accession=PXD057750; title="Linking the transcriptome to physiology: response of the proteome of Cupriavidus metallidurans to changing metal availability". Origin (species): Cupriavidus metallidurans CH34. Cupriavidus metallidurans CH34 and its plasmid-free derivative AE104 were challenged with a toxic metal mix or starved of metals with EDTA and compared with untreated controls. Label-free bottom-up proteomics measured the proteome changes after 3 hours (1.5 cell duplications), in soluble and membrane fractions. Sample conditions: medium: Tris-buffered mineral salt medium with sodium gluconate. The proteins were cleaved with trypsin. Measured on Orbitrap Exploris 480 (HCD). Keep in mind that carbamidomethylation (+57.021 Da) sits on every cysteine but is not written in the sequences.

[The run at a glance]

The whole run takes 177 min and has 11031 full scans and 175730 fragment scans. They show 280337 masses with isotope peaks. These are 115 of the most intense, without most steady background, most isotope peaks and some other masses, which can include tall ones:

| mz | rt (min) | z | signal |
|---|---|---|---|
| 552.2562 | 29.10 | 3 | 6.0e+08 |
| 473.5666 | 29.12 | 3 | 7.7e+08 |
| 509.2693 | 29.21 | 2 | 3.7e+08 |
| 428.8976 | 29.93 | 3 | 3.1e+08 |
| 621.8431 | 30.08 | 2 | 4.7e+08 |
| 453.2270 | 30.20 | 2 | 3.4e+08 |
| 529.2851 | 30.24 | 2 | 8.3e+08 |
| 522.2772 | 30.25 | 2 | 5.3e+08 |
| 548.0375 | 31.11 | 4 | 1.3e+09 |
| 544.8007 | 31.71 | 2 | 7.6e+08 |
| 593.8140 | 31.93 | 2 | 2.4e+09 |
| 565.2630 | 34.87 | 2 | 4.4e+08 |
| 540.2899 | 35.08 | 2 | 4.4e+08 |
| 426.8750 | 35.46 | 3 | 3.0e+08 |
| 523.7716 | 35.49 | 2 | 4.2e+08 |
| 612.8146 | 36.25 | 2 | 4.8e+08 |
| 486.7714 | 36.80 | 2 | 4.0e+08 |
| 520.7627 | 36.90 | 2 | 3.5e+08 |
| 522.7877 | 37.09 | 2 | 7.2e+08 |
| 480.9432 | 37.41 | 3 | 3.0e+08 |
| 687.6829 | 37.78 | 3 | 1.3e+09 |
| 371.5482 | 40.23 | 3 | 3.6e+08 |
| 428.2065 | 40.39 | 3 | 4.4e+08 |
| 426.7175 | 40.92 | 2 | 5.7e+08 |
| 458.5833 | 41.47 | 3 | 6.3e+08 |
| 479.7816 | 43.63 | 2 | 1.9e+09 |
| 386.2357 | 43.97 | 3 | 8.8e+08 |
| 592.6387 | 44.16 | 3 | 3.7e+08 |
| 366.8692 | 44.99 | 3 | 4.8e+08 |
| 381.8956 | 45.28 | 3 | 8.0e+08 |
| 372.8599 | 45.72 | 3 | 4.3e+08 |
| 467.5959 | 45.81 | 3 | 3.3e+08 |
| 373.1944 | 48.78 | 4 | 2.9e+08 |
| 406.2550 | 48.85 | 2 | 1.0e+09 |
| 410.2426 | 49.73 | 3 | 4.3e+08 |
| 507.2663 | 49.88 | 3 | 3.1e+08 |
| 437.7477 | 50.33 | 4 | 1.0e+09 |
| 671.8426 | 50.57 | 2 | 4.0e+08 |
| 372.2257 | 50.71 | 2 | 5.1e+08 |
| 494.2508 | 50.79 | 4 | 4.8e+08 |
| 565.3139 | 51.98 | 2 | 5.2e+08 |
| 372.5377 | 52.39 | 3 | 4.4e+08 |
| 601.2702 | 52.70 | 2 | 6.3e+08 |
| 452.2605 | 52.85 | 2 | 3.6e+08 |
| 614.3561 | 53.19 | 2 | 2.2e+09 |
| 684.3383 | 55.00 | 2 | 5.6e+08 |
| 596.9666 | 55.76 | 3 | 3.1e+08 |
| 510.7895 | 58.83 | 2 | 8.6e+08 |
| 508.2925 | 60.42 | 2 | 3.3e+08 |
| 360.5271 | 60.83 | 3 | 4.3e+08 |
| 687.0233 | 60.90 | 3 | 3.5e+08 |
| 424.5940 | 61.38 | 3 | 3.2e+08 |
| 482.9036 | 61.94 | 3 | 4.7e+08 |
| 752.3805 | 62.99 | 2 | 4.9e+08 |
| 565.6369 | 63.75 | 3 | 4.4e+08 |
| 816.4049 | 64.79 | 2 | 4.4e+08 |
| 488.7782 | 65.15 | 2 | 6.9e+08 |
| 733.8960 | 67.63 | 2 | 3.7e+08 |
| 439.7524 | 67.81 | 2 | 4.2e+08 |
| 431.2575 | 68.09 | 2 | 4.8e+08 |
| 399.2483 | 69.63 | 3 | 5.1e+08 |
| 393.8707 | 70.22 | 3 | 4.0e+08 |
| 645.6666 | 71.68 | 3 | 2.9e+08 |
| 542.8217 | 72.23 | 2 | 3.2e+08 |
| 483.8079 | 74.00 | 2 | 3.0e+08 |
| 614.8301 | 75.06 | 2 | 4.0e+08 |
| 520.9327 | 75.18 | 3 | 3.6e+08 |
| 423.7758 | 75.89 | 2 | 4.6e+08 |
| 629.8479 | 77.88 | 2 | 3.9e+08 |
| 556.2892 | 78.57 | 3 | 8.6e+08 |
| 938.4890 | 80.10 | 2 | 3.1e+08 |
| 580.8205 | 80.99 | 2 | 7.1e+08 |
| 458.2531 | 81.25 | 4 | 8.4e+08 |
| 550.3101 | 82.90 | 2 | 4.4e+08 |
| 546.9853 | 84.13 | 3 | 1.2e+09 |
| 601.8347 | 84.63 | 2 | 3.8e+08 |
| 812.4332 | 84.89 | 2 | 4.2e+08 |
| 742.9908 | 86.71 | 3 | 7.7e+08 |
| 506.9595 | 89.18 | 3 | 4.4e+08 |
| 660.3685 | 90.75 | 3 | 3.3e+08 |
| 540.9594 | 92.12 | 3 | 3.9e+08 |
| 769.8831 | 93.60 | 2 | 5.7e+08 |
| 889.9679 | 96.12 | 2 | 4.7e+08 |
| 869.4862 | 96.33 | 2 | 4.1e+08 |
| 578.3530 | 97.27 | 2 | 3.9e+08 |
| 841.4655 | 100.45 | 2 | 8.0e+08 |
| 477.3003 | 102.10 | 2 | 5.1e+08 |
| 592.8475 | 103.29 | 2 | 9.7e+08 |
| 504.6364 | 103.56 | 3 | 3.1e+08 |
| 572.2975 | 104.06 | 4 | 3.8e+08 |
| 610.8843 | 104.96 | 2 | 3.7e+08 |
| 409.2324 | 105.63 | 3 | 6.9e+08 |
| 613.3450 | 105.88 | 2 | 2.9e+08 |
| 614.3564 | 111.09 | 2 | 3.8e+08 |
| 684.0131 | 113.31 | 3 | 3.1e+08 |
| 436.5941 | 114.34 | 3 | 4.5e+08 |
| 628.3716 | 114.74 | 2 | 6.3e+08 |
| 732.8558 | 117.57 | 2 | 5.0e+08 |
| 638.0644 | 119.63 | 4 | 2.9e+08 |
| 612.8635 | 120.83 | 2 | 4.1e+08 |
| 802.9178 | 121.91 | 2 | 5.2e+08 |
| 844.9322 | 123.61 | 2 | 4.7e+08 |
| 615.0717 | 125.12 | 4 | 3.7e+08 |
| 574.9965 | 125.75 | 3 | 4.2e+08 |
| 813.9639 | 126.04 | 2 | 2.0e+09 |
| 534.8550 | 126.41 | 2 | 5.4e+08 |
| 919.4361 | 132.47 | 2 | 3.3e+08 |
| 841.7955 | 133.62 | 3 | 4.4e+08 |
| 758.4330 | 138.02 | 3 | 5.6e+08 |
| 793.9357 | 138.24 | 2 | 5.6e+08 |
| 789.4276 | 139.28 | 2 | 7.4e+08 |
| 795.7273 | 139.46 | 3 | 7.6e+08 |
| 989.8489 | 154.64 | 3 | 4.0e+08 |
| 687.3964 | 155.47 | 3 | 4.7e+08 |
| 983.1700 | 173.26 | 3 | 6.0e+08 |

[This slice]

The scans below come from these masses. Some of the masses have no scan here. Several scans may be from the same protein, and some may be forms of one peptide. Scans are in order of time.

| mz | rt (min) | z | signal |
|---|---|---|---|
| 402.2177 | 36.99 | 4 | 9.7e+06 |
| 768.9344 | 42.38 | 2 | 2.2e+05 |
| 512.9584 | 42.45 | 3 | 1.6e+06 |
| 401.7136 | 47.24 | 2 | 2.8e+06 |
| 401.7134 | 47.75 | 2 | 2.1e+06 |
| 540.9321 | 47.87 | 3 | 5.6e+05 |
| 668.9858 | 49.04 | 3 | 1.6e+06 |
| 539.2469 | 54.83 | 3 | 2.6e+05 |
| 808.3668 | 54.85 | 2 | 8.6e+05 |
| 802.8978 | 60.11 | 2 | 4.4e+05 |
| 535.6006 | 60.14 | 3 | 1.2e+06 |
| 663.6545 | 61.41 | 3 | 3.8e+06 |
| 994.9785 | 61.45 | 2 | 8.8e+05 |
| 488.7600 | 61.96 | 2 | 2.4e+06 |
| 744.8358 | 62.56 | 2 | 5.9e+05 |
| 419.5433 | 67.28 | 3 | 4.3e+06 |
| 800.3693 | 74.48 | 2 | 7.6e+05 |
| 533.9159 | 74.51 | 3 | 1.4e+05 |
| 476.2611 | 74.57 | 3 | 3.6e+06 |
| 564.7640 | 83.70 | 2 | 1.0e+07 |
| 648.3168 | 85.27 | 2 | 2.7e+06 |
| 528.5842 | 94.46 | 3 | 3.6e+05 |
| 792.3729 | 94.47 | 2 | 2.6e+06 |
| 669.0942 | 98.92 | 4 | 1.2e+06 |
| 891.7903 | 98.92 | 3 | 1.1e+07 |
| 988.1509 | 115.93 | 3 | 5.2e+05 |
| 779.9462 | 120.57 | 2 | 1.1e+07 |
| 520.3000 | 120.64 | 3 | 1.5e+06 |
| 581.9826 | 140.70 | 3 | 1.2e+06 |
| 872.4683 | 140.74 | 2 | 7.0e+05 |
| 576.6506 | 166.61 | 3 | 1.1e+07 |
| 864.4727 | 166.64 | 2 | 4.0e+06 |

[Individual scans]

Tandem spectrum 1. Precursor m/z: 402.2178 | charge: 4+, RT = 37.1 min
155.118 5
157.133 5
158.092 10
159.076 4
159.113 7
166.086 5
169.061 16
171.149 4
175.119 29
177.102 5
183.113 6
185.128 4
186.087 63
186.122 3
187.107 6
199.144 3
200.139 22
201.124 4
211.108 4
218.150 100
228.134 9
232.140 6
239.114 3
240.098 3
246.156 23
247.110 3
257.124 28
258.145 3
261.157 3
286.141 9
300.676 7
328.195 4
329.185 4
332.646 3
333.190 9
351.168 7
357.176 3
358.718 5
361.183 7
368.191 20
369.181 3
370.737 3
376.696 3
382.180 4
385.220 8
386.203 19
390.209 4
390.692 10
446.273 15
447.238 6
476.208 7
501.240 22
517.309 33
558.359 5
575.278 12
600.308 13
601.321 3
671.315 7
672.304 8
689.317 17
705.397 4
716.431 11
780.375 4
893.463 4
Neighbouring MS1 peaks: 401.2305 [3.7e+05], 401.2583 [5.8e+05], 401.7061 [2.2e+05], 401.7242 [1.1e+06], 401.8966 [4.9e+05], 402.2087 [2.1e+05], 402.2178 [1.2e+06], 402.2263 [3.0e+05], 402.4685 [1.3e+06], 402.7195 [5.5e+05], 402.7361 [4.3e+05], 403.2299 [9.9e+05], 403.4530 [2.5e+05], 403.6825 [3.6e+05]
Candidate: KHYHDVLIVDT(-h2o)AGR (prob. 30%); else KHYHDVLIVD(-h2o)TAGR (prob. 10%); else something unlisted (prob. 60%)
Localization is not certain.
Source protein: Signal recognition particle protein (ffh, Q1LIR0), if the peptide is right
Annotated peaks for the first candidate: y1+ (175.119), y5+ (501.240), y6+ (600.308), b6++ (390.692), y1-NH3+ (158.092), y2+ (232.140), b7++ (447.238), b7+ (893.463), b6-NH3++ (382.180), b6+ (780.375), b5-NH3++ (332.646)

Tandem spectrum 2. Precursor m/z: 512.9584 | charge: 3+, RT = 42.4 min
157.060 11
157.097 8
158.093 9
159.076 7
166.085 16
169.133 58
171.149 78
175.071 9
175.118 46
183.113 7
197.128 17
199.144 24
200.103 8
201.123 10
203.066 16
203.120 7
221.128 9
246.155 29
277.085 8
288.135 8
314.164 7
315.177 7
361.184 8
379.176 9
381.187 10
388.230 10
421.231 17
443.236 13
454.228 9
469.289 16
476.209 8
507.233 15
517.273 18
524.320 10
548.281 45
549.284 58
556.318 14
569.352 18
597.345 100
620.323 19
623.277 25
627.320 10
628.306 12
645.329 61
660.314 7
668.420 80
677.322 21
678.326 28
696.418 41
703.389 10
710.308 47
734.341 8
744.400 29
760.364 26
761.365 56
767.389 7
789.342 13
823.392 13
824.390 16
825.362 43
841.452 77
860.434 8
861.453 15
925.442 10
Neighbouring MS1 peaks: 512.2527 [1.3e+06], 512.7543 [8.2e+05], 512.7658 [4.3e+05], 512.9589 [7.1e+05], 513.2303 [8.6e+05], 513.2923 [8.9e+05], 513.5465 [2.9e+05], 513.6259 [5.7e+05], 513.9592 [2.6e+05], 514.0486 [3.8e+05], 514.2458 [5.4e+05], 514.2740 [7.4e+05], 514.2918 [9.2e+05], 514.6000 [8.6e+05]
Candidate: RIAAGAGVPVQEVNR (prob. 99%)
Source protein: Signal recognition particle protein (ffh, Q1LIR0)
Annotated peaks: b7+ (597.345), a8+ (668.420), y7+ (841.452), y5+ (645.329), y1+ (175.118), b8+ (696.418), y6+ (744.400), a7+ (569.352), y4+ (517.273), y7++ (421.231), b5+ (469.289), y5-NH3+ (628.306), y5-H2O+ (627.320), y3+ (388.230), int. PVQE (454.228), y1-NH3+ (158.093), int. AAG (200.103), y5-H2O++ (314.164)
Likely co-fragmented peptide: VGTFIQGM(ox)R [z=2] - b2+ (157.097), y3+ (379.176), y4+ (507.233), y5+ (620.323), y6+ (767.389)

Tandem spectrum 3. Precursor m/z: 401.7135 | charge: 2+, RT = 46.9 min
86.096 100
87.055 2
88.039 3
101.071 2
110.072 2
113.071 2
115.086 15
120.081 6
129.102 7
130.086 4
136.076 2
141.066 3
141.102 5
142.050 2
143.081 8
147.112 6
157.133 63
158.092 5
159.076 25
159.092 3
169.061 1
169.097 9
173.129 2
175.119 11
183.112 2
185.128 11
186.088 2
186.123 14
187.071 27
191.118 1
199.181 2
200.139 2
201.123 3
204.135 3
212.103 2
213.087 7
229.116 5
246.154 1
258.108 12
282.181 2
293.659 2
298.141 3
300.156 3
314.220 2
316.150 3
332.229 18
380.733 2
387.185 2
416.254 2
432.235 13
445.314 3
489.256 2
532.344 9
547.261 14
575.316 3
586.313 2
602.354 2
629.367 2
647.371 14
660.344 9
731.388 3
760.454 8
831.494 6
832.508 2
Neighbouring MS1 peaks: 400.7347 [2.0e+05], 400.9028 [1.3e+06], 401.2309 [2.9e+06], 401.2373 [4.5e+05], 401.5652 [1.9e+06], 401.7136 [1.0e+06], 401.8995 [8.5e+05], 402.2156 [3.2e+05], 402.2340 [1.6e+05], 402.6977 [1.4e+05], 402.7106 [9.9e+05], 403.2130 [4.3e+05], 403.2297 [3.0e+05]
Candidate: AALDWAR (prob. 99%)
Source protein: Signal recognition particle protein (ffh, Q1LIR0)
Annotated peaks: L/I immonium (86.096), a2+ (115.086), y4+ (547.261), y3+ (432.235), y1+ (175.119), y5+ (660.344), b2+ (143.081), y1-NH3+ (158.092), W immonium (159.092), int. ALD (300.156), y6+ (731.388), D immonium (88.039), y2+ (246.154)

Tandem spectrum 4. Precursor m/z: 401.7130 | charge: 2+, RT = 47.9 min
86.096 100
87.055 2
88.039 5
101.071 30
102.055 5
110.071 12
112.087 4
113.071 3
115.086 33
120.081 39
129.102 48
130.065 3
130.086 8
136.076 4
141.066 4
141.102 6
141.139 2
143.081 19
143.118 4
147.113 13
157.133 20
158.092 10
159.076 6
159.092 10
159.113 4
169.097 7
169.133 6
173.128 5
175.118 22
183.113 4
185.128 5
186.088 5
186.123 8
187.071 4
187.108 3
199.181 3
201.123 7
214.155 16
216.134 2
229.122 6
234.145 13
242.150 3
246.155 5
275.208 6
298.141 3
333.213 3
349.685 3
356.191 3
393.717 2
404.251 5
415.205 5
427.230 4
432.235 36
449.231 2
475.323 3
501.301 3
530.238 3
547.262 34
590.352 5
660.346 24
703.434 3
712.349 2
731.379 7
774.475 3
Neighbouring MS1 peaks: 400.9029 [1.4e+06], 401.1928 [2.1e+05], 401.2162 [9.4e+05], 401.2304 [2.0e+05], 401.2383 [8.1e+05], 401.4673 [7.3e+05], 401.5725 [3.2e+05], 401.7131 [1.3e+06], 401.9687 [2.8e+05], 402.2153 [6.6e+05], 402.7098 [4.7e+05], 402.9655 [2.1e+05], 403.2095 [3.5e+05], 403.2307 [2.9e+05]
The same precursor as scan 3. Shared peaks include that scan's b2+, y1+, y2+, y3+, y4+, y5+ and y6+.
Candidate: AALDWAR (prob. 99%)
Source protein: Signal recognition particle protein (ffh, Q1LIR0)
Annotated peaks: L/I immonium (86.096), y3+ (432.235), y4+ (547.262), a2+ (115.086), y5+ (660.346), y1+ (175.118), int. AL-CO (157.133), b2+ (143.081), y1-NH3+ (158.092), W immonium (159.092), y6+ (731.379), int. AL (185.128), D immonium (88.039), y3-NH3+ (415.205), y2+ (246.155), R-NH3 immonium (112.087), y4-NH3+ (530.238)

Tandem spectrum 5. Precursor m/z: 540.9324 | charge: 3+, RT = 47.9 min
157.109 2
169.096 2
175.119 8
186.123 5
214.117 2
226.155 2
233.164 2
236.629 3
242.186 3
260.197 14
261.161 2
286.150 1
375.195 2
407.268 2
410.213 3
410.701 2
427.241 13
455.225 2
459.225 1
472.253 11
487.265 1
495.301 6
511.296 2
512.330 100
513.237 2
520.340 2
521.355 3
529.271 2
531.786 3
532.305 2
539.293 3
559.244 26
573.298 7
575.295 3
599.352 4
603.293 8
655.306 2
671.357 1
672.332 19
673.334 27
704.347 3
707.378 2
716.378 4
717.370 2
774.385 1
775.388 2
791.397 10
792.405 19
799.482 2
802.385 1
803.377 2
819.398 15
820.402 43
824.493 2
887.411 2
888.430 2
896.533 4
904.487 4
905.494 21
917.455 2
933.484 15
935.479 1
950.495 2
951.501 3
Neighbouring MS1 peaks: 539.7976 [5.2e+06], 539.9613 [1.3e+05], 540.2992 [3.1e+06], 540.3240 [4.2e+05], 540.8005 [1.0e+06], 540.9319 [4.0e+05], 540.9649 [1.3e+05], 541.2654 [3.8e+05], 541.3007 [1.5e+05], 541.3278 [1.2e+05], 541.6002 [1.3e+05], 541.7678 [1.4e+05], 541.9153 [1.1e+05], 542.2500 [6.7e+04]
Candidate: RM(ox)EGIINSMTPAER (prob. 90%)
Source protein: Signal recognition particle protein (ffh, Q1LIR0)
Annotated peaks: y4+ (472.253), b5+ (603.293), y1+ (175.119), y5+ (573.298), b6+ (716.378), a5+ (575.295), y6+ (704.347), b5-CH4SO+ (539.293), y4++ (236.629), y1-H2O+ (157.109), b8+ (917.455), y8-H2O+ (887.411), y3+ (375.195), y4-NH3+ (455.225), b8++ (459.225), y2-H2O+ (286.150)

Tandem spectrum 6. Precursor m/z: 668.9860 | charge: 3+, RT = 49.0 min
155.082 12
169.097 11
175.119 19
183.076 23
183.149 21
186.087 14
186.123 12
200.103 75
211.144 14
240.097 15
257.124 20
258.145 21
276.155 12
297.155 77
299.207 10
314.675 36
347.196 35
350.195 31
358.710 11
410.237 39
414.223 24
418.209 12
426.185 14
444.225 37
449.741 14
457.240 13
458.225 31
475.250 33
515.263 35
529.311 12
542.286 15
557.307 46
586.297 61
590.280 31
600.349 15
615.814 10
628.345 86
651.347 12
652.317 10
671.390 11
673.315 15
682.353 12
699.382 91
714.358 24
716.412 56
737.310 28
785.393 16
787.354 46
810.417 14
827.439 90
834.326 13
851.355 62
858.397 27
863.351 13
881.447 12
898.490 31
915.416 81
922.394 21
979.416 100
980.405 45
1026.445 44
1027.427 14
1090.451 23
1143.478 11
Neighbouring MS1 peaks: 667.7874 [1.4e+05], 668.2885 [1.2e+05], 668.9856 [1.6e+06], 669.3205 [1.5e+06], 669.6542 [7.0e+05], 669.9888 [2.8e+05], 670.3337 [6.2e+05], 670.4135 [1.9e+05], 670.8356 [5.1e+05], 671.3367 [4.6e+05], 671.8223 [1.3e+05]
Candidate: LPAQFAAQAQGANM(ox)DQAEK (prob. 95%)
Source protein: Signal recognition particle protein (ffh, Q1LIR0)
Annotated peaks: y9+ (979.416), b7+ (699.382), b8+ (827.439), b6+ (628.345), y9-CH4SO+ (915.416), int. PAQ (297.155), int. AQ (200.103), y7+ (851.355), int. PAQFAA (586.297), b5+ (557.307), y7-CH4SO+ (787.354), b4+ (410.237), int. PAQF (444.225), int. PAQFA (515.263), y3+ (347.196), y4+ (475.250), y5+ (590.280), y4-NH3+ (458.225), b9+ (898.490), y6+ (737.310), y8-CH4SO+ (858.397), y10-NH3+ (1090.451), a2+ (183.149), y8+ (922.394), y2-H2O+ (258.145), int. AQG (257.124), y6-CH4SO+ (673.315), a6+ (600.349), y7++ (426.185), b8-NH3+ (810.417), b2+ (211.144), int. QG (186.087), y7-NH3+ (834.326), y4-H2O+ (457.240), b7-NH3+ (682.353), a5+ (529.311), y2+ (276.155), b9-NH3+ (881.447), int. AQFA (418.209), int. PA (169.097), a7+ (671.390)

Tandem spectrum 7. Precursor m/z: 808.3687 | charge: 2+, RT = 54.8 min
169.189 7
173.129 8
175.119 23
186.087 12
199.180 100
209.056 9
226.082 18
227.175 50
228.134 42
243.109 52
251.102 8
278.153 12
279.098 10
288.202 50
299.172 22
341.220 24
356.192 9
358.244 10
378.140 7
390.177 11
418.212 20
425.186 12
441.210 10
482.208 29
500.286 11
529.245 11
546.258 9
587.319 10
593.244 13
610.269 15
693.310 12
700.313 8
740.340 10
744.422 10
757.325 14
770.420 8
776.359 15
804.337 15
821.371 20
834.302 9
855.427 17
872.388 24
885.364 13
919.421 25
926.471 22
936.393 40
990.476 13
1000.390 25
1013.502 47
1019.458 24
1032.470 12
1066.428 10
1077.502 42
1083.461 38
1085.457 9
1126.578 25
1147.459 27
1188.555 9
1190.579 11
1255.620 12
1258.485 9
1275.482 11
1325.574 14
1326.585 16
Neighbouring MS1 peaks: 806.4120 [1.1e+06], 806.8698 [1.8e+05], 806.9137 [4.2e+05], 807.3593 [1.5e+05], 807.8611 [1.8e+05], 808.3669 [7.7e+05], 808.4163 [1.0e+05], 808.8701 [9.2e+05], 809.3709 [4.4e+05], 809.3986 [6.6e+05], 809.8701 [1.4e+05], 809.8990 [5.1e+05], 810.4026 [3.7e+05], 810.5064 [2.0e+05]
Candidate: LLNQFDQM(ox)QGM(ox)MK (prob. 90%); else LLNQFDQM(ox)QGMM(ox)K (prob. 5%)
Localization is not certain.
Source protein: Signal recognition particle protein (ffh, Q1LIR0)
Annotated peaks for the first candidate: a2+ (199.180), b2+ (227.175), y8-CH4SO+ (936.393), y9-CH4SO+ (1083.461), y4+ (482.208), y9+ (1147.459), y8+ (1000.390), b3+ (341.220), y4-CH4SO+ (418.212), y5+ (610.269), y7+ (885.364), y5-NH3+ (593.244), y6-CH4SO+ (693.310), y3+ (425.186), y2+ (278.153), int. NQF (390.177), y10-NH3+ (1258.485), int. LNQ (356.192)

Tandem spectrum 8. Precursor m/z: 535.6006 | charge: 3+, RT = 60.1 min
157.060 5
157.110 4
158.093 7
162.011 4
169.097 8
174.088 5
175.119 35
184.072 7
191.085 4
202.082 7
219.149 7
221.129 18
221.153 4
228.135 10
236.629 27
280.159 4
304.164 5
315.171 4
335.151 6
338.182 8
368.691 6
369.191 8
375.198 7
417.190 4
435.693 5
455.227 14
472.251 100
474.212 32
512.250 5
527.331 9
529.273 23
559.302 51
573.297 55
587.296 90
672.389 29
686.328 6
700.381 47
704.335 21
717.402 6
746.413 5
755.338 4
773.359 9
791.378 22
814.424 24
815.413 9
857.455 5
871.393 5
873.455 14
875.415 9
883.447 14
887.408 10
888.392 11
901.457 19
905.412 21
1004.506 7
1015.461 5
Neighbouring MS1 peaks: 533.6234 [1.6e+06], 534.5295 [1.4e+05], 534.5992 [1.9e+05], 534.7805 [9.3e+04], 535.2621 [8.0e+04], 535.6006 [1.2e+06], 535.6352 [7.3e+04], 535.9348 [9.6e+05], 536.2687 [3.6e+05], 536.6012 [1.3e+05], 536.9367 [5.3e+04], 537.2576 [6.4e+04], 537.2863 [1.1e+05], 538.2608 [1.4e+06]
Against scan 5, this peptide measures about 16.00 Da lighter. The peaks in common include that scan's y1+, y3+, y4+, y4++, y5+ and y6+. Moved by the same mass: scan 5's b5+ to 587.296, b6+ to 700.381, b8+ to 901.457.
Candidate: RMEGIINSMTPAER (prob. 99%)
Source protein: Signal recognition particle protein (ffh, Q1LIR0)
Annotated peaks: y4+ (472.251), b5+ (587.296), y5+ (573.297), a5+ (559.302), b6+ (700.381), y1+ (175.119), b4+ (474.212), a6+ (672.389), y4++ (236.629), b7+ (814.424), y7+ (791.378), y8+ (905.412), y6+ (704.335), b8+ (901.457), y4-NH3+ (455.227), b8-H2O+ (883.447), a8+ (873.455), y8-NH3+ (888.392), int. IN (228.135), y8-H2O+ (887.408), y7-H2O+ (773.359), int. PA (169.097), y1-NH3+ (158.093), int. NS (202.082), y3+ (375.198), int. NS-H2O (184.072), y6-H2O+ (686.328), b9-NH3+ (1015.461), y2+ (304.164), int. NS-CO (174.088), b3+ (417.190)

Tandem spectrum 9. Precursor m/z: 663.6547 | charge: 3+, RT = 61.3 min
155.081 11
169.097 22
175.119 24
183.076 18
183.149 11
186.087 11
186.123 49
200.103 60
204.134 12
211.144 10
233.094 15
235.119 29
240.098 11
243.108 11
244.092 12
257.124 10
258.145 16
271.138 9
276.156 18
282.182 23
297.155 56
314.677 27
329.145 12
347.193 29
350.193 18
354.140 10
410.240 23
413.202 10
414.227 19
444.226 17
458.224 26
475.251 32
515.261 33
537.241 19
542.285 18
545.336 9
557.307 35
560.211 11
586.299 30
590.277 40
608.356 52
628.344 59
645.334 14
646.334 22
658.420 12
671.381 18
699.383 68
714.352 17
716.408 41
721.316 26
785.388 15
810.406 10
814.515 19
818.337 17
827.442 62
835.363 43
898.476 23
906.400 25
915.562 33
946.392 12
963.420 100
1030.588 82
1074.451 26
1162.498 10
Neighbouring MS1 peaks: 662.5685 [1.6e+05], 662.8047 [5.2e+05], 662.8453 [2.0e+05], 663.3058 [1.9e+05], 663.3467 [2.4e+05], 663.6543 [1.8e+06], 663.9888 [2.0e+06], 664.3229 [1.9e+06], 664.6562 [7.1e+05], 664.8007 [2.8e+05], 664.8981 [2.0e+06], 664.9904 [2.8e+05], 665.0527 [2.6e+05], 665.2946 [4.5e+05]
Against scan 6, the neutral mass is about 15.99 Da lighter. Recurring here: that scan's b6+, b7+, b8+, b9+, y2+, y3+, y4+ and y5+. Shifted by that mass: that scan's y6+ to 721.316, y7+ to 835.363, y8+ to 906.400, y9+ to 963.420.
Candidate: LPAQFAAQAQGANMDQAEK (prob. 98%)
Source protein: Signal recognition particle protein (ffh, Q1LIR0)
Annotated peaks: y9+ (963.420), b7+ (699.383), b8+ (827.442), int. AQ (200.103), b6+ (628.344), int. PAQ (297.155), y7+ (835.363), y5+ (590.277), b5+ (557.307), int. PAQFA (515.261), y4+ (475.251), int. PAQFAA (586.299), y3+ (347.193), y4-NH3+ (458.224), y10-NH3+ (1074.451), y6+ (721.316), y8+ (906.400), b4+ (410.240), b9+ (898.476), b3+ (282.182), int. PA (169.097), y10-H2O++ (537.241), y2+ (276.156), y7-NH3+ (818.337), int. PAQF (444.226), y2-H2O+ (258.145), int. QAE (329.145), y9-NH3+ (946.392), int. DQ (244.092), int. GAN (243.108), int. QG (186.087), a2+ (183.149), int. AQG (257.124), b2+ (211.144), b8-NH3+ (810.406), y11+ (1162.498), int. AAQ (271.138)

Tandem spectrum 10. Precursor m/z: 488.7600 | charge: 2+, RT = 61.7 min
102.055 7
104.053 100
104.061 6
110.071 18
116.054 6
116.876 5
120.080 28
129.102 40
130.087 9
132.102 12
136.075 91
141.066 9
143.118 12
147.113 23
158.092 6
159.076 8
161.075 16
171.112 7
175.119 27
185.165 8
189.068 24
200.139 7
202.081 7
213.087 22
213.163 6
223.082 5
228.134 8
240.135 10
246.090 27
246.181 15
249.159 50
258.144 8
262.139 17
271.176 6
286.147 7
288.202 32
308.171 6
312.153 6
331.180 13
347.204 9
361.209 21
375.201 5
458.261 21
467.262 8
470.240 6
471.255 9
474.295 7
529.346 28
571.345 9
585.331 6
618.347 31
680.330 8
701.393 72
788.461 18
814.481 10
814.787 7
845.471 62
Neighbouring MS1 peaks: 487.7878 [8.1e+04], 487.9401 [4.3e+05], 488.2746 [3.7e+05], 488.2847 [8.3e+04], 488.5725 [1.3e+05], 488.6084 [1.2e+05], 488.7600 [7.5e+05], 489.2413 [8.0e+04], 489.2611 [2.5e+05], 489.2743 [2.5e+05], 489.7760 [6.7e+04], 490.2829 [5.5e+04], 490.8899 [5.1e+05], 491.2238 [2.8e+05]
Candidate: MGGLGSLVDK (prob. 99%)
Source protein: Signal recognition particle protein (ffh, Q1LIR0)
Annotated peaks: M immonium (104.053), y9+ (845.471), y1-H2O+ (129.102), y6+ (618.347), b3+ (246.090), b2+ (189.068), y1+ (147.113), y3+ (361.209), y8+ (788.461), y2+ (262.139), a2+ (161.075), int. LGS-H2O (240.135), y1-NH3+ (130.087), int. LGS (258.144), int. GGL (228.134), y4+ (474.295)

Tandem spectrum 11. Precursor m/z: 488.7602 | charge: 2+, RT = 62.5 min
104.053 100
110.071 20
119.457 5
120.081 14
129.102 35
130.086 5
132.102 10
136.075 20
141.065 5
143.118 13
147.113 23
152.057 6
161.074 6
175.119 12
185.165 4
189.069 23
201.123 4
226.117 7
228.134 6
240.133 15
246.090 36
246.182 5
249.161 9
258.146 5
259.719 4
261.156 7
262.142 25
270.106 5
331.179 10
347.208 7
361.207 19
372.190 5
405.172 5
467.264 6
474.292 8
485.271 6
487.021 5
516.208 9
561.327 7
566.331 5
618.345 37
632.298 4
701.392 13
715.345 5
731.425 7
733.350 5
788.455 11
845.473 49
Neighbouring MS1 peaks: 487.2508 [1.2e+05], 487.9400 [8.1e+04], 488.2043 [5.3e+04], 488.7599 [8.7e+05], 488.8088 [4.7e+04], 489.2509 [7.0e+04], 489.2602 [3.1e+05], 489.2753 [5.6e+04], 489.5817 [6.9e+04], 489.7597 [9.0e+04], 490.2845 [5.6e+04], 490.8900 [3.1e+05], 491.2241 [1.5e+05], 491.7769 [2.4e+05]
Same precursor as scan 10. Shared peaks include that scan's b3+, y1+, y2+, y3+, y4+, y6+, y8+ and y9+.
Candidate: MGGLGSLVDK (prob. 99%)
Source protein: Signal recognition particle protein (ffh, Q1LIR0)
Annotated peaks: M immonium (104.053), y9+ (845.473), y6+ (618.345), b3+ (246.090), y1-H2O+ (129.102), y2+ (262.142), b2+ (189.069), y1+ (147.113), y3+ (361.207), int. LGS-H2O (240.133), y8+ (788.455), y4+ (474.292), y5+ (561.327), y7+ (731.425), int. GGL (228.134), a2+ (161.074), y1-NH3+ (130.086), int. LGS (258.146), int. SL (201.123)

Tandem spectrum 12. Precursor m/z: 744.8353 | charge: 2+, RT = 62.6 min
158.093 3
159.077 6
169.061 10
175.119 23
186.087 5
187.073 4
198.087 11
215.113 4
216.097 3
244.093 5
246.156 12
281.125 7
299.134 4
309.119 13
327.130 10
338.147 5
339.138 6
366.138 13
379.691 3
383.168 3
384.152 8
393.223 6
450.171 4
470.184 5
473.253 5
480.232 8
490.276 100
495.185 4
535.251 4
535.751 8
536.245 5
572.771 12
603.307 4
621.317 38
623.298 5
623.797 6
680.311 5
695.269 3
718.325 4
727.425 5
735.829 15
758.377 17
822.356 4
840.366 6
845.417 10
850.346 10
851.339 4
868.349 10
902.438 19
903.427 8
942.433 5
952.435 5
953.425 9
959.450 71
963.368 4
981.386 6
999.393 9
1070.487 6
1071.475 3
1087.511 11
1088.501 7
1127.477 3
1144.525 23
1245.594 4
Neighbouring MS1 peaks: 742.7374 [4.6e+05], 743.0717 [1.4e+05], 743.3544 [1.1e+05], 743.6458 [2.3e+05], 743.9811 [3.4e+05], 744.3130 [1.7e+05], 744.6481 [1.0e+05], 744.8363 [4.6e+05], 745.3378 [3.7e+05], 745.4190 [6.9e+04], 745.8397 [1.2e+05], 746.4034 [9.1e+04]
Candidate: not identified

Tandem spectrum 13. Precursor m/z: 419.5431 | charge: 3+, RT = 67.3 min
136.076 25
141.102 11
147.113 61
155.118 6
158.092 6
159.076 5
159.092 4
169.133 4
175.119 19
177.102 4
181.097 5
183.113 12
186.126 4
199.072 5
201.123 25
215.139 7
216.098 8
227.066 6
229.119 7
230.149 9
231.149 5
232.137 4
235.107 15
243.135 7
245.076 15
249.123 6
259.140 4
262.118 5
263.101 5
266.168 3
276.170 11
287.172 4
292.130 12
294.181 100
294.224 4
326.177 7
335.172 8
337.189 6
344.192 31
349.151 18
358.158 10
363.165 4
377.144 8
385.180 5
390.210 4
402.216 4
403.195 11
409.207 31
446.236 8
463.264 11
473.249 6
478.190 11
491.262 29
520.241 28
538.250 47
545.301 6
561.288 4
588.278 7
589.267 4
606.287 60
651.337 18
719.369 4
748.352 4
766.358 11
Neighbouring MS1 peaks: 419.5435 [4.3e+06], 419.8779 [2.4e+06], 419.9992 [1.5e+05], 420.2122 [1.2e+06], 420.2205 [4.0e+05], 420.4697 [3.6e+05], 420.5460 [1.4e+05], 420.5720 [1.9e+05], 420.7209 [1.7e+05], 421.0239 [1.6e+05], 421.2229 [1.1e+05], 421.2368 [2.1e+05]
Candidate: KTGGFDLEDFK (prob. 99%)
Source protein: Signal recognition particle protein (ffh, Q1LIR0)
Annotated peaks: y2+ (294.181), y1+ (147.113), b6+ (606.287), y4+ (538.250), b4+ (344.192), y3+ (409.207), b5+ (491.262), y4-H2O+ (520.241), int. DL-CO (201.123), y5+ (651.337), int. ED (245.076), int. FD-CO (235.107), a5+ (463.264), y2-H2O+ (276.170), y6+ (766.358), int. DLE (358.158), b2+ (230.149), int. TGG (216.098), int. GGFD (377.144), b6-H2O+ (588.278), int. LE (243.135), int. DL (229.119), int. LE-CO (215.139), b5-H2O+ (473.249), int. ED-H2O (227.066), int. FD (263.101), int. TG (159.076), int. GGF (262.118), b7+ (719.369), int. TGGF (363.165), b3+ (287.172), y6-H2O+ (748.352)

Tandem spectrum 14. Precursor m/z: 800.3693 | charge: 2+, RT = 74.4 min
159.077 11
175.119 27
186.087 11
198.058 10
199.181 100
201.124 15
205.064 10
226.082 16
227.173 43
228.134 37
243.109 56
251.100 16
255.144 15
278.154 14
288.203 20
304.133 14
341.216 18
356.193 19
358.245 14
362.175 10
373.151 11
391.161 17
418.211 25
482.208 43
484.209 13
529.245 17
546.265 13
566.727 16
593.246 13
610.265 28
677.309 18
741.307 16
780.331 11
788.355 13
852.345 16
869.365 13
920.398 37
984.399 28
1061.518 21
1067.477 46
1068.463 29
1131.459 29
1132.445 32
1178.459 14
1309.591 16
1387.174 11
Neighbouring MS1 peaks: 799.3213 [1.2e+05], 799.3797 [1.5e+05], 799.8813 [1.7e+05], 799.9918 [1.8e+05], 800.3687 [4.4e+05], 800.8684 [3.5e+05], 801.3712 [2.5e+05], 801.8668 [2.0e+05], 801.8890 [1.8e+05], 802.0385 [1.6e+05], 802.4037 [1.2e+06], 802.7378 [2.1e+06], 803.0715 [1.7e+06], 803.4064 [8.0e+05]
Relative to scan 7, this peptide measures about 16.00 Da lighter. Recurring here: that scan's b2+, b3+, y2+, y4+ and y5+. Moved by the same mass: scan 7's y7+ to 869.365, y8+ to 984.399, y9+ to 1131.459.
Candidate: LLNQFDQMQGM(ox)MK (prob. 85%); else LLNQFDQMQGMM(ox)K (prob. 15%)
Localization is not certain.
Source protein: Signal recognition particle protein (ffh, Q1LIR0)
Annotated peaks for the first candidate: a2+ (199.181), b2+ (227.173), y4+ (482.208), y8-CH4SO+ (920.398), y9+ (1131.459), y8+ (984.399), y5+ (610.265), y4-CH4SO+ (418.211), int. LNQ (356.193), y6-CH4SO+ (677.309), b3+ (341.216), int. QFD (391.161), y6+ (741.307), y7-NH3+ (852.345), y2+ (278.154), y7+ (869.365), y5-NH3+ (593.246), y5-CH4SO+ (546.265)

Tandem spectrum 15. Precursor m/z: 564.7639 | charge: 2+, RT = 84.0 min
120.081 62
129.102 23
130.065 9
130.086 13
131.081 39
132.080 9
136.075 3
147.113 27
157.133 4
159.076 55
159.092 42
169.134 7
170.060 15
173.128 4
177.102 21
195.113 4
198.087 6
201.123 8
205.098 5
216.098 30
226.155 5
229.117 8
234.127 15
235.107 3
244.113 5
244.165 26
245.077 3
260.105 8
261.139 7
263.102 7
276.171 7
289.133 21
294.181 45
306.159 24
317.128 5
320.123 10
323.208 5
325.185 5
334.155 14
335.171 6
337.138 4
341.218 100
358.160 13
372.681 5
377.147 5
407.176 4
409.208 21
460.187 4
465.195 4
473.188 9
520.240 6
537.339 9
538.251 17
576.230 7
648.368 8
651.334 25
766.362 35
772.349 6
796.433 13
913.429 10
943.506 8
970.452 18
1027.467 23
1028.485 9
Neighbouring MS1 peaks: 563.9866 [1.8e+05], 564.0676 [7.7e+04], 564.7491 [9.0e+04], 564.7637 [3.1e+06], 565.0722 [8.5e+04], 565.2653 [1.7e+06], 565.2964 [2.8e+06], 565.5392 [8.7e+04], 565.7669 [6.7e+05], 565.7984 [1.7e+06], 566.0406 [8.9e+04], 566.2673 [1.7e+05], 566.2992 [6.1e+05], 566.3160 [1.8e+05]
Relative to scan 13, the neutral mass is about 128.09 Da lighter. Shared peaks include that scan's y1+, y2+, y3+, y4+, y5+ and y6+. Moved by the same mass: scan 13's b3+ to 159.076 (b2+ here), b4+ to 216.098 (b3+ here).
Candidate: TGGFDLEDFK (prob. 99%)
Source protein: Signal recognition particle protein (ffh, Q1LIR0)
Annotated peaks: F immonium (120.081), b2+ (159.076), y2+ (294.181), a2+ (131.081), y6+ (766.362), b3+ (216.098), y1+ (147.113), y5+ (651.334), y9+ (1027.467), y1-H2O+ (129.102), y3+ (409.208), int. GF-CO (177.102), y8+ (970.452), y4+ (538.251), y1-NH3+ (130.086), int. DLE (358.160), int. GFD (320.123), y7+ (913.429), int. DLED (473.188), int. DL-CO (201.123), int. DL (229.117), int. FD (263.102), y2-H2O+ (276.171), y4-H2O+ (520.240), b3-H2O+ (198.087), int. GGFD (377.147), int. GF (205.098), b5-H2O+ (460.187), int. FD-CO (235.107), int. ED (245.077)
Likely co-fragmented peptide: WFMQPVPPK [z=2] - y2+ (244.165), b2+ (334.155), y3+ (341.218), b3+ (465.195), y5+ (537.339), y7+ (796.433), y8+ (943.506)

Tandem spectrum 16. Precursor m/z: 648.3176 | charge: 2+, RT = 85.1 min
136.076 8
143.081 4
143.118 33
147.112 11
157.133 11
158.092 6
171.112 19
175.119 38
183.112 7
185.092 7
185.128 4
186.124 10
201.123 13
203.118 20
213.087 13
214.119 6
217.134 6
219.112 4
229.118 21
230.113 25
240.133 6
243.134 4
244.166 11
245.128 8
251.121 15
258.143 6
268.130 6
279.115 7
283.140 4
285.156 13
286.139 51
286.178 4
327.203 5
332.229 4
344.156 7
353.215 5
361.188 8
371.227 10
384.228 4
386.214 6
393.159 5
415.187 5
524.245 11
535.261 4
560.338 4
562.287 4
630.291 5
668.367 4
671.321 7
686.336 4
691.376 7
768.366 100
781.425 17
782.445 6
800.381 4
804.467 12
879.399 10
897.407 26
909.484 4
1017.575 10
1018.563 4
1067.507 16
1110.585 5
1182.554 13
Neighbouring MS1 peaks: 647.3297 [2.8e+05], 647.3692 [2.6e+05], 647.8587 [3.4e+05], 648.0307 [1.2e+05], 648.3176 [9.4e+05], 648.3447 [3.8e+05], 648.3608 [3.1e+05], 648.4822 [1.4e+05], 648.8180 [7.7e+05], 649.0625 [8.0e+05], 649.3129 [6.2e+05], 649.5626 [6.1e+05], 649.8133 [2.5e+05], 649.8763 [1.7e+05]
Candidate: LDGLEPFYADR (prob. 99%)
Source protein: Signal recognition particle protein (ffh, Q1LIR0)
Annotated peaks: y6+ (768.366), b3+ (286.139), y1+ (175.119), int. GL-CO (143.118), y7+ (897.407), b2+ (229.118), int. GL (171.112), y9+ (1067.507), y10+ (1182.554), a2+ (201.123), y4+ (524.245), y7-H2O+ (879.399), y3+ (361.188), Y immonium (136.076), int. PF (245.128), y3-NH3+ (344.156), y5+ (671.321), b3-H2O+ (268.130), y1-NH3+ (158.092), a3+ (258.143), int. PF-CO (217.134), int. LE (243.134)

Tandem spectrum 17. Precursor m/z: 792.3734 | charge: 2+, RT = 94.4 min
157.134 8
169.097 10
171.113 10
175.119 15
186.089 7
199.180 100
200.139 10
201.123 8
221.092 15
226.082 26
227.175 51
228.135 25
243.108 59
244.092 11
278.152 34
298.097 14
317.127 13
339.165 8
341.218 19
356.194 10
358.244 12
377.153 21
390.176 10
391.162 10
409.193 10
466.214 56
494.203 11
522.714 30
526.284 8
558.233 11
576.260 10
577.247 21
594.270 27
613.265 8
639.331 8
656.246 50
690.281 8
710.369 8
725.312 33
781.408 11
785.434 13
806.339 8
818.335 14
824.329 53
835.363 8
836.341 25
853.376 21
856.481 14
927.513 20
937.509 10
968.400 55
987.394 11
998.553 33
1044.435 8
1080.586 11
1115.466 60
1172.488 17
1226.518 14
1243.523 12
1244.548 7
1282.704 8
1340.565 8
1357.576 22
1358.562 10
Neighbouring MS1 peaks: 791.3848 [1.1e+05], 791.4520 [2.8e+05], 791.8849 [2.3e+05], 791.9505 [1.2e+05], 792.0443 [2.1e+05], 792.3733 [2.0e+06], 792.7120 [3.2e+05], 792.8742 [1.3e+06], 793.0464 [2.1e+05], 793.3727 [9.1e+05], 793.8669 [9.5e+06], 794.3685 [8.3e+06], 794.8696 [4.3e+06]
Against scan 14, the neutral mass is about 15.99 Da lighter. Shared peaks include scan 14's b2+, b3+ and y2+. Moved by the same mass: scan 14's y4+ to 466.214, y5+ to 594.270, y6+ to 725.312, y7+ to 853.376, y8+ to 968.400.
Candidate: LLNQFDQMQGMMK (prob. 99%)
Source protein: Signal recognition particle protein (ffh, Q1LIR0)
Annotated peaks: a2+ (199.180), y9+ (1115.466), int. NQ (243.108), y4+ (466.214), y8+ (968.400), b2+ (227.175), y2+ (278.152), y6+ (725.312), y5+ (594.270), int. LN (228.135), y7-NH3+ (836.341), y11+ (1357.576), y7+ (853.376), y5-NH3+ (577.247), b3+ (341.218), int. MQG (317.127), y10+ (1243.523), y9++ (558.233), int. DQ (244.092), y3+ (409.193), int. LN-CO (200.139), int. QFD (391.162), int. LNQ (356.194), int. NQF (390.176), y10-H2O++ (613.265), int. QG (186.089)

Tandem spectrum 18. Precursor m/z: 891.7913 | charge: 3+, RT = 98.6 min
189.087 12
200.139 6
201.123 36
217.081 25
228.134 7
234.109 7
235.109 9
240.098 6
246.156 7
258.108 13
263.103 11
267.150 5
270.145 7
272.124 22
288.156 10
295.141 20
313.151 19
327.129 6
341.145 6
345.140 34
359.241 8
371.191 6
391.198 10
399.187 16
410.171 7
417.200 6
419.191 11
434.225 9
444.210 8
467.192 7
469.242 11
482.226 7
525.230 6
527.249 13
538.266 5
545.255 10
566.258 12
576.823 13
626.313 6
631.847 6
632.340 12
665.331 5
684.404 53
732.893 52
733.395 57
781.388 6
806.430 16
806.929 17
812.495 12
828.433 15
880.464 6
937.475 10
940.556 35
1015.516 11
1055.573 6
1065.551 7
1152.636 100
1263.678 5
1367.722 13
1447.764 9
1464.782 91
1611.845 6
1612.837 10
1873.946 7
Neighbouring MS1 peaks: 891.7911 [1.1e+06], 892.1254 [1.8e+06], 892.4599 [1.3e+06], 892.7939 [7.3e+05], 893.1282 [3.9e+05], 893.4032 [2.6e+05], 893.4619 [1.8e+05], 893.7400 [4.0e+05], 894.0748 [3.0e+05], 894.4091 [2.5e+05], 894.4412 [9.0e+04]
Candidate: TVSEQVGVDFFPSQPDQKPVEIAR (prob. 99%)
Source protein: Signal recognition particle protein (ffh, Q1LIR0)
Annotated peaks: y10+ (1152.636), y13+ (1464.782), y13++ iso1 (733.395), y6+ (684.404), y13++ (732.893), b2+ (201.123), y8+ (940.556), int. SEQ (345.140), int. SE (217.081), int. GVD (272.124), int. PSQ-H2O (295.141), int. PSQ (313.151), y14++ iso1 (806.929), b4-H2O+ (399.187), y14++ (806.430), y10++ (576.823), b5-H2O+ (527.249), y12+ (1367.722), int. EQ (258.108), int. SE-CO (189.087), y7+ (812.495), y11-NH3++ (632.340), int. PDQK (469.242), int. GVDF (419.191), int. DF (263.103), y18++ (1015.516), b3+ (288.156), y14+ iso1 (1612.837), y16++ (937.475), b5+ (545.255), y13-NH3+ (1447.764), int. DF-CO (235.109), int. VSEQ (444.210), y3+ (359.241), y16+ (1873.946), b3-H2O+ (270.145), y2+ (246.156), int. QV (228.134), int. DFF (410.171), y11-H2O++ (631.847), int. QPD (341.145), int. SEQ-H2O (327.129), b6-H2O+ (626.313), y14+ (1611.845), int. EQ-H2O (240.098), int. PSQPD (525.230), y9+ (1055.573), int. VGVD (371.191), int. QV-CO (200.139), b4+ (417.200), y11-NH3+ (1263.678)

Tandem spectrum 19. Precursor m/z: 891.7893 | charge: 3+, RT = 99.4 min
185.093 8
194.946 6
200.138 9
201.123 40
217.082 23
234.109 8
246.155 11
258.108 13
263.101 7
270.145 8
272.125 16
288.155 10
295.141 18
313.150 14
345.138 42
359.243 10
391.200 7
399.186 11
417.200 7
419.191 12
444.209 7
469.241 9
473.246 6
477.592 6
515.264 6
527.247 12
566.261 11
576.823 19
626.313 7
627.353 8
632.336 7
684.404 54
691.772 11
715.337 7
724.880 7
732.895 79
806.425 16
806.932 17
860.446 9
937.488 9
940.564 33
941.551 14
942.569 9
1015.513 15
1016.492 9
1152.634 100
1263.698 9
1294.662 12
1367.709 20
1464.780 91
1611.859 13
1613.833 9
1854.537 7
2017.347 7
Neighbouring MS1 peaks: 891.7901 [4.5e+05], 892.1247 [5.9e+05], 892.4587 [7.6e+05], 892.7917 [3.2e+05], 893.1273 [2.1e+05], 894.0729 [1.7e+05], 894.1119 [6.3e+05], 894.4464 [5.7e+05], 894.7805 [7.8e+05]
Same precursor as scan 18. The peaks in common include that scan's y10++, y12+, y13+, y13++, y14+, y14++, y16++ and y18++.
Candidate: TVSEQVGVDFFPSQPDQKPVEIAR (prob. 99%)
Source protein: Signal recognition particle protein (ffh, Q1LIR0)
Annotated peaks: y10+ (1152.634), y13+ (1464.780), y13++ (732.895), y6+ (684.404), int. SEQ (345.138), b2+ (201.123), y8+ (940.564), int. SE (217.082), y12+ (1367.709), y10++ (576.823), int. PSQ-H2O (295.141), y14++ iso1 (806.932), int. GVD (272.125), y14++ (806.425), y18++ (1015.513), int. PSQ (313.150), int. EQ (258.108), y14+ (1611.859), b5-H2O+ (527.247), int. GVDF (419.191), y2+ (246.155), b4-H2O+ (399.186), y3+ (359.243), b3+ (288.155), int. PDQK (469.241), y16++ (937.488), b3-H2O+ (270.145), int. PS (185.093), b4+ (417.200), b6-H2O+ (626.313), y11-NH3++ (632.336), int. VSEQ (444.209), int. DF (263.101)

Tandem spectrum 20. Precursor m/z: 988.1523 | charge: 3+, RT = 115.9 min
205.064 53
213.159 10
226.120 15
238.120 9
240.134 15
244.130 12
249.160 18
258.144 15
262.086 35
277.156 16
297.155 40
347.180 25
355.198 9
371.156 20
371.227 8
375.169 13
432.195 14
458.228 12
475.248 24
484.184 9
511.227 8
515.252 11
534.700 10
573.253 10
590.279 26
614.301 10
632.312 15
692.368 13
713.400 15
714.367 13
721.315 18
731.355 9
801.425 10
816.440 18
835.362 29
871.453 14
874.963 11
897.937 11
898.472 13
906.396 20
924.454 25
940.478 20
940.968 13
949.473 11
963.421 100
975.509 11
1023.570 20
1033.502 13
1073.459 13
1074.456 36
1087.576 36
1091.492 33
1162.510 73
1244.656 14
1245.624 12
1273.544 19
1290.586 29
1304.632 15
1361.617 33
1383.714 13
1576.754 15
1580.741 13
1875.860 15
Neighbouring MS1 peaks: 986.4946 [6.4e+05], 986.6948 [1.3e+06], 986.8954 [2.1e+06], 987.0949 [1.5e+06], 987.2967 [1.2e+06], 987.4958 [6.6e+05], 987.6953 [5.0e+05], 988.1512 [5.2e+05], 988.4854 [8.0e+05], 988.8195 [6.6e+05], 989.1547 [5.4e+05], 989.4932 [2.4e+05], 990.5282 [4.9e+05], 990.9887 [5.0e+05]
Compared with scan 9, the neutral mass is about 973.49 Da heavier. Shared peaks include scan 9's y4+, y5+, y6+, y7+, y8+, y9+ and y11+. Moved by the same mass: scan 9's b4+ to 1383.714 (b14+ here).
Candidate: M(ox)GGLGSLVDKLPAQFAAQAQGANMDQAEK (prob. 99%)
Source protein: Signal recognition particle protein (ffh, Q1LIR0)
Annotated peaks: y9+ (963.421), y11+ (1162.510), b2+ (205.064), int. PAQ (297.155), y10-NH3+ (1074.456), b11+ (1087.576), b3+ (262.086), y10+ (1091.492), y13+ (1361.617), y7+ (835.362), y12+ (1290.586), y5+ (590.279), y4+ (475.248), y8+ (906.396), y12-NH3+ (1273.544), y6+ (721.315), b7+ (632.312), y18+ (1875.860), y2-H2O+ (258.144), b5+ (432.195), y10-H2O+ (1073.459), b4+ (375.169), b14++ (692.368), b14+ (1383.714), int. DK (244.130), y4-NH3+ (458.228), b16++ (801.425), y5-NH3+ (573.253), b7-H2O+ (614.301), int. LV (213.159), int. LGSL (371.227)

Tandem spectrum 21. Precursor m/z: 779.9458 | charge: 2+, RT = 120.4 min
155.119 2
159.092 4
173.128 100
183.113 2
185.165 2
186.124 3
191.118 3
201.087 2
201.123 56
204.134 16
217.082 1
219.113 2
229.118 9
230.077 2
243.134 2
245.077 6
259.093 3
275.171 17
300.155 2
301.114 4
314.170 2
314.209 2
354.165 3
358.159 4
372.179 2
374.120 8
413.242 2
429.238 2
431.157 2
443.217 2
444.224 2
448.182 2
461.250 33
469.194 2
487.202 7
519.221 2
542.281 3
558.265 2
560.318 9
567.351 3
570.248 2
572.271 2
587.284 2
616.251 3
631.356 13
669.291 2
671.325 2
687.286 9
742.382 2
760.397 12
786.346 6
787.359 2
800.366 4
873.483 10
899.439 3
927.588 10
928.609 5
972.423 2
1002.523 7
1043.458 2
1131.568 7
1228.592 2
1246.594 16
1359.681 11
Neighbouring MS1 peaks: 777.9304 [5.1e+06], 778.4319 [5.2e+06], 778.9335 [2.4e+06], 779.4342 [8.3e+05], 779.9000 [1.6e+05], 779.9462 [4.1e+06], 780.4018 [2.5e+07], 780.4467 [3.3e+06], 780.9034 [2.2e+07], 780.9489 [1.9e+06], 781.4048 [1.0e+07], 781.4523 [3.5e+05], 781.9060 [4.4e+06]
Candidate: AFNDALPLTGVVLTK (prob. 90%)
Source protein: Signal recognition particle protein (ffh, Q1LIR0)
Annotated peaks: y9+ (927.588), a2+ (191.118), b2+ (219.113), b4-NH3+ (431.157), b4+ (448.182), b5+ (519.221)

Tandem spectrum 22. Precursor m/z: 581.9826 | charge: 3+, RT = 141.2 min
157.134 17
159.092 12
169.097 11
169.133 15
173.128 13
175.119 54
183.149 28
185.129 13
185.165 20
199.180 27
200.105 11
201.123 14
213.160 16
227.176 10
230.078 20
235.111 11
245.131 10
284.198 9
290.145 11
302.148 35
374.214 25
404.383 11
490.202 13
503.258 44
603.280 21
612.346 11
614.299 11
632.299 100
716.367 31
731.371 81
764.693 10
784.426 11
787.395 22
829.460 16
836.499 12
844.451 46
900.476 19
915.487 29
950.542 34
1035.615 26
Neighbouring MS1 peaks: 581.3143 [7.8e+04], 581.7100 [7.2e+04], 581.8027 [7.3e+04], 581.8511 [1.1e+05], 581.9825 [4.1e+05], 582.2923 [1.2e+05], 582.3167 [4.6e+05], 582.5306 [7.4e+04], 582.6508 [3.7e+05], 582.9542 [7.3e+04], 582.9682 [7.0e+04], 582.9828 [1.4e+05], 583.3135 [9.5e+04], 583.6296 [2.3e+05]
Candidate: ILGM(ox)GDILALVEEAQR (prob. 99%)
Source protein: Signal recognition particle protein (ffh, Q1LIR0)
Annotated peaks: y5+ (632.299), y6+ (731.371), y1+ (175.119), y7+ (844.451), y4+ (503.258), b7+ (716.367), y8+ (915.487), a2+ (199.180), y3+ (374.214), b6+ (603.280), int. LV-CO (185.165), b9+ (900.476), int. LA-CO (157.134), int. LV (213.160), b8+ (829.460), int. LA (185.129), y5-H2O+ (614.299), int. AQ (200.105), b2+ (227.176), b3+ (284.198)

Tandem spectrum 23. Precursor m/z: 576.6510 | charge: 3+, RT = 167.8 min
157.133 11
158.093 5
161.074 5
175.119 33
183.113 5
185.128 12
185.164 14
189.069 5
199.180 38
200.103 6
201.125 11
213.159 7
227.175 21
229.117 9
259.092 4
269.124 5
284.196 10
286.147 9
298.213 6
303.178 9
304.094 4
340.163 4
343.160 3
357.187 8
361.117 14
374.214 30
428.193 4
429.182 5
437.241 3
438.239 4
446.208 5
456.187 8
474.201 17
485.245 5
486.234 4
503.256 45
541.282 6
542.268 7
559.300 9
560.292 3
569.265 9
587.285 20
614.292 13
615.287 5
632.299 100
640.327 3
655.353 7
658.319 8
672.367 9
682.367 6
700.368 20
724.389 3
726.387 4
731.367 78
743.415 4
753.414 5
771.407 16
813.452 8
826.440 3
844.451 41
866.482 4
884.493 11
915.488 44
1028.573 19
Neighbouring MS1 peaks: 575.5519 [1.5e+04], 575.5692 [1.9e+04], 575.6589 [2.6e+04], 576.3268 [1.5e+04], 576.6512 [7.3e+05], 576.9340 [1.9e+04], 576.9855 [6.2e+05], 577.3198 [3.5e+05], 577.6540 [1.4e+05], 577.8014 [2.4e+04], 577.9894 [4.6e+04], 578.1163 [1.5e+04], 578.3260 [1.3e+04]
Relative to scan 22, the neutral mass is about 15.99 Da lighter. Shared peaks include that scan's b3+, y1+, y3+, y4+, y5+, y6+, y7+ and y8+. Moved by the same mass: scan 22's b6+ to 587.285, b7+ to 700.368, b8+ to 813.452, b9+ to 884.493.
Candidate: ILGMGDILALVEEAQR (prob. 99%)
Source protein: Signal recognition particle protein (ffh, Q1LIR0)
Annotated peaks: y5+ (632.299), y6+ (731.367), y4+ (503.256), y8+ (915.488), y7+ (844.451), a2+ (199.180), y1+ (175.119), y3+ (374.214), b2+ (227.175), b6+ (587.285), b7+ (700.368), y9+ (1028.573), int. LV-CO (185.164), int. GMGD (361.117), y5-H2O+ (614.292), int. LA (185.128), int. DI-CO (201.125), b9+ (884.493), int. LA-CO (157.133), b3+ (284.196), y2-NH3+ (286.147), int. DI (229.117), y2+ (303.178), y3-NH3+ (357.187), b8+ (813.452), int. LV (213.159), int. ILA (298.213), int. AQ (200.103), int. GM (189.069), y4-H2O+ (485.245), int. GM-CO (161.074), y1-NH3+ (158.093), int. MGD (304.094), y4-NH3+ (486.234), b9-H2O+ (866.482), int. EE (259.092), y7-H2O+ (826.440)

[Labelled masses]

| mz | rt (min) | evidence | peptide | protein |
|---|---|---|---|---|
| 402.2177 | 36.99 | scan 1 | KHYHDVLIVDT(-h2o)AGR (only a guess) | ffh, if the peptide is right |
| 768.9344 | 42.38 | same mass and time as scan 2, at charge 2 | RIAAGAGVPVQEVNR | ffh |
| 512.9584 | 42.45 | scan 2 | RIAAGAGVPVQEVNR | ffh |
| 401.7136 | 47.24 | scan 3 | AALDWAR | ffh |
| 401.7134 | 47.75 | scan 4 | AALDWAR | ffh |
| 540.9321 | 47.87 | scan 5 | RM(ox)EGIINSMTPAER | ffh |
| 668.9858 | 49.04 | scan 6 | LPAQFAAQAQGANM(ox)DQAEK | ffh |
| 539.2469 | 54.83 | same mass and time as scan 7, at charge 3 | LLNQFDQM(ox)QGM(ox)MK (site uncertain) | ffh |
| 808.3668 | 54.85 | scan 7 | LLNQFDQM(ox)QGM(ox)MK (site uncertain) | ffh |
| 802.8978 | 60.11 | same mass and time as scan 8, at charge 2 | RMEGIINSMTPAER | ffh |
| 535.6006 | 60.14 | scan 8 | RMEGIINSMTPAER | ffh |
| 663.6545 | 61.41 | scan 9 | LPAQFAAQAQGANMDQAEK | ffh |
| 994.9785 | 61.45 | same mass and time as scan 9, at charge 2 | LPAQFAAQAQGANMDQAEK | ffh |
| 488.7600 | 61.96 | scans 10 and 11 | MGGLGSLVDK | ffh |
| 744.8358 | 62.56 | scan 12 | unassigned | - |
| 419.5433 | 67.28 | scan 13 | KTGGFDLEDFK | ffh |
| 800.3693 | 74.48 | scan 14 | LLNQFDQMQGM(ox)MK (site uncertain) | ffh |
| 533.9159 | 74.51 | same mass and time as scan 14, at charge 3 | LLNQFDQMQGM(ox)MK (site uncertain) | ffh |
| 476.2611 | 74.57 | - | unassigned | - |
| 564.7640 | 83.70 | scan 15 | TGGFDLEDFK | ffh |
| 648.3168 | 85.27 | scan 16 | LDGLEPFYADR | ffh |
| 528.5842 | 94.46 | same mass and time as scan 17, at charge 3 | LLNQFDQMQGMMK | ffh |
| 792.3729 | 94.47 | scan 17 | LLNQFDQMQGMMK | ffh |
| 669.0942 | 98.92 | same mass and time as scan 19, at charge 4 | TVSEQVGVDFFPSQPDQKPVEIAR | ffh |
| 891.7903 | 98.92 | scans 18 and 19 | TVSEQVGVDFFPSQPDQKPVEIAR | ffh |
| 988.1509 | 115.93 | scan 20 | M(ox)GGLGSLVDKLPAQFAAQAQGANMDQAEK | ffh |
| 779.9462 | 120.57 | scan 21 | AFNDALPLTGVVLTK | ffh |
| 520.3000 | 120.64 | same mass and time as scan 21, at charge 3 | AFNDALPLTGVVLTK | ffh |
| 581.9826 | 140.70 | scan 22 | ILGM(ox)GDILALVEEAQR | ffh |
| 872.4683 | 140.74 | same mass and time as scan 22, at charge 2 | ILGM(ox)GDILALVEEAQR | ffh |
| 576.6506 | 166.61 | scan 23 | ILGMGDILALVEEAQR | ffh |
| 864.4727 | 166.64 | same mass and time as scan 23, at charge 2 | ILGMGDILALVEEAQR | ffh |

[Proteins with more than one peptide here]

- Scans 2, 3, 4, 5, 6, 7, 8, 9, 10, 11, 13, 14, 15, 16, 17, 18, 19, 20, 21, 22 and 23: 13 peptides of Signal recognition particle protein (ffh, Q1LIR0). These scans cover residues 157-187, 242-256, 286-296, 301-316, 332-342, 351-379, 383-396 and 409-436 of its 463 residues. Scan 1 may belong here too.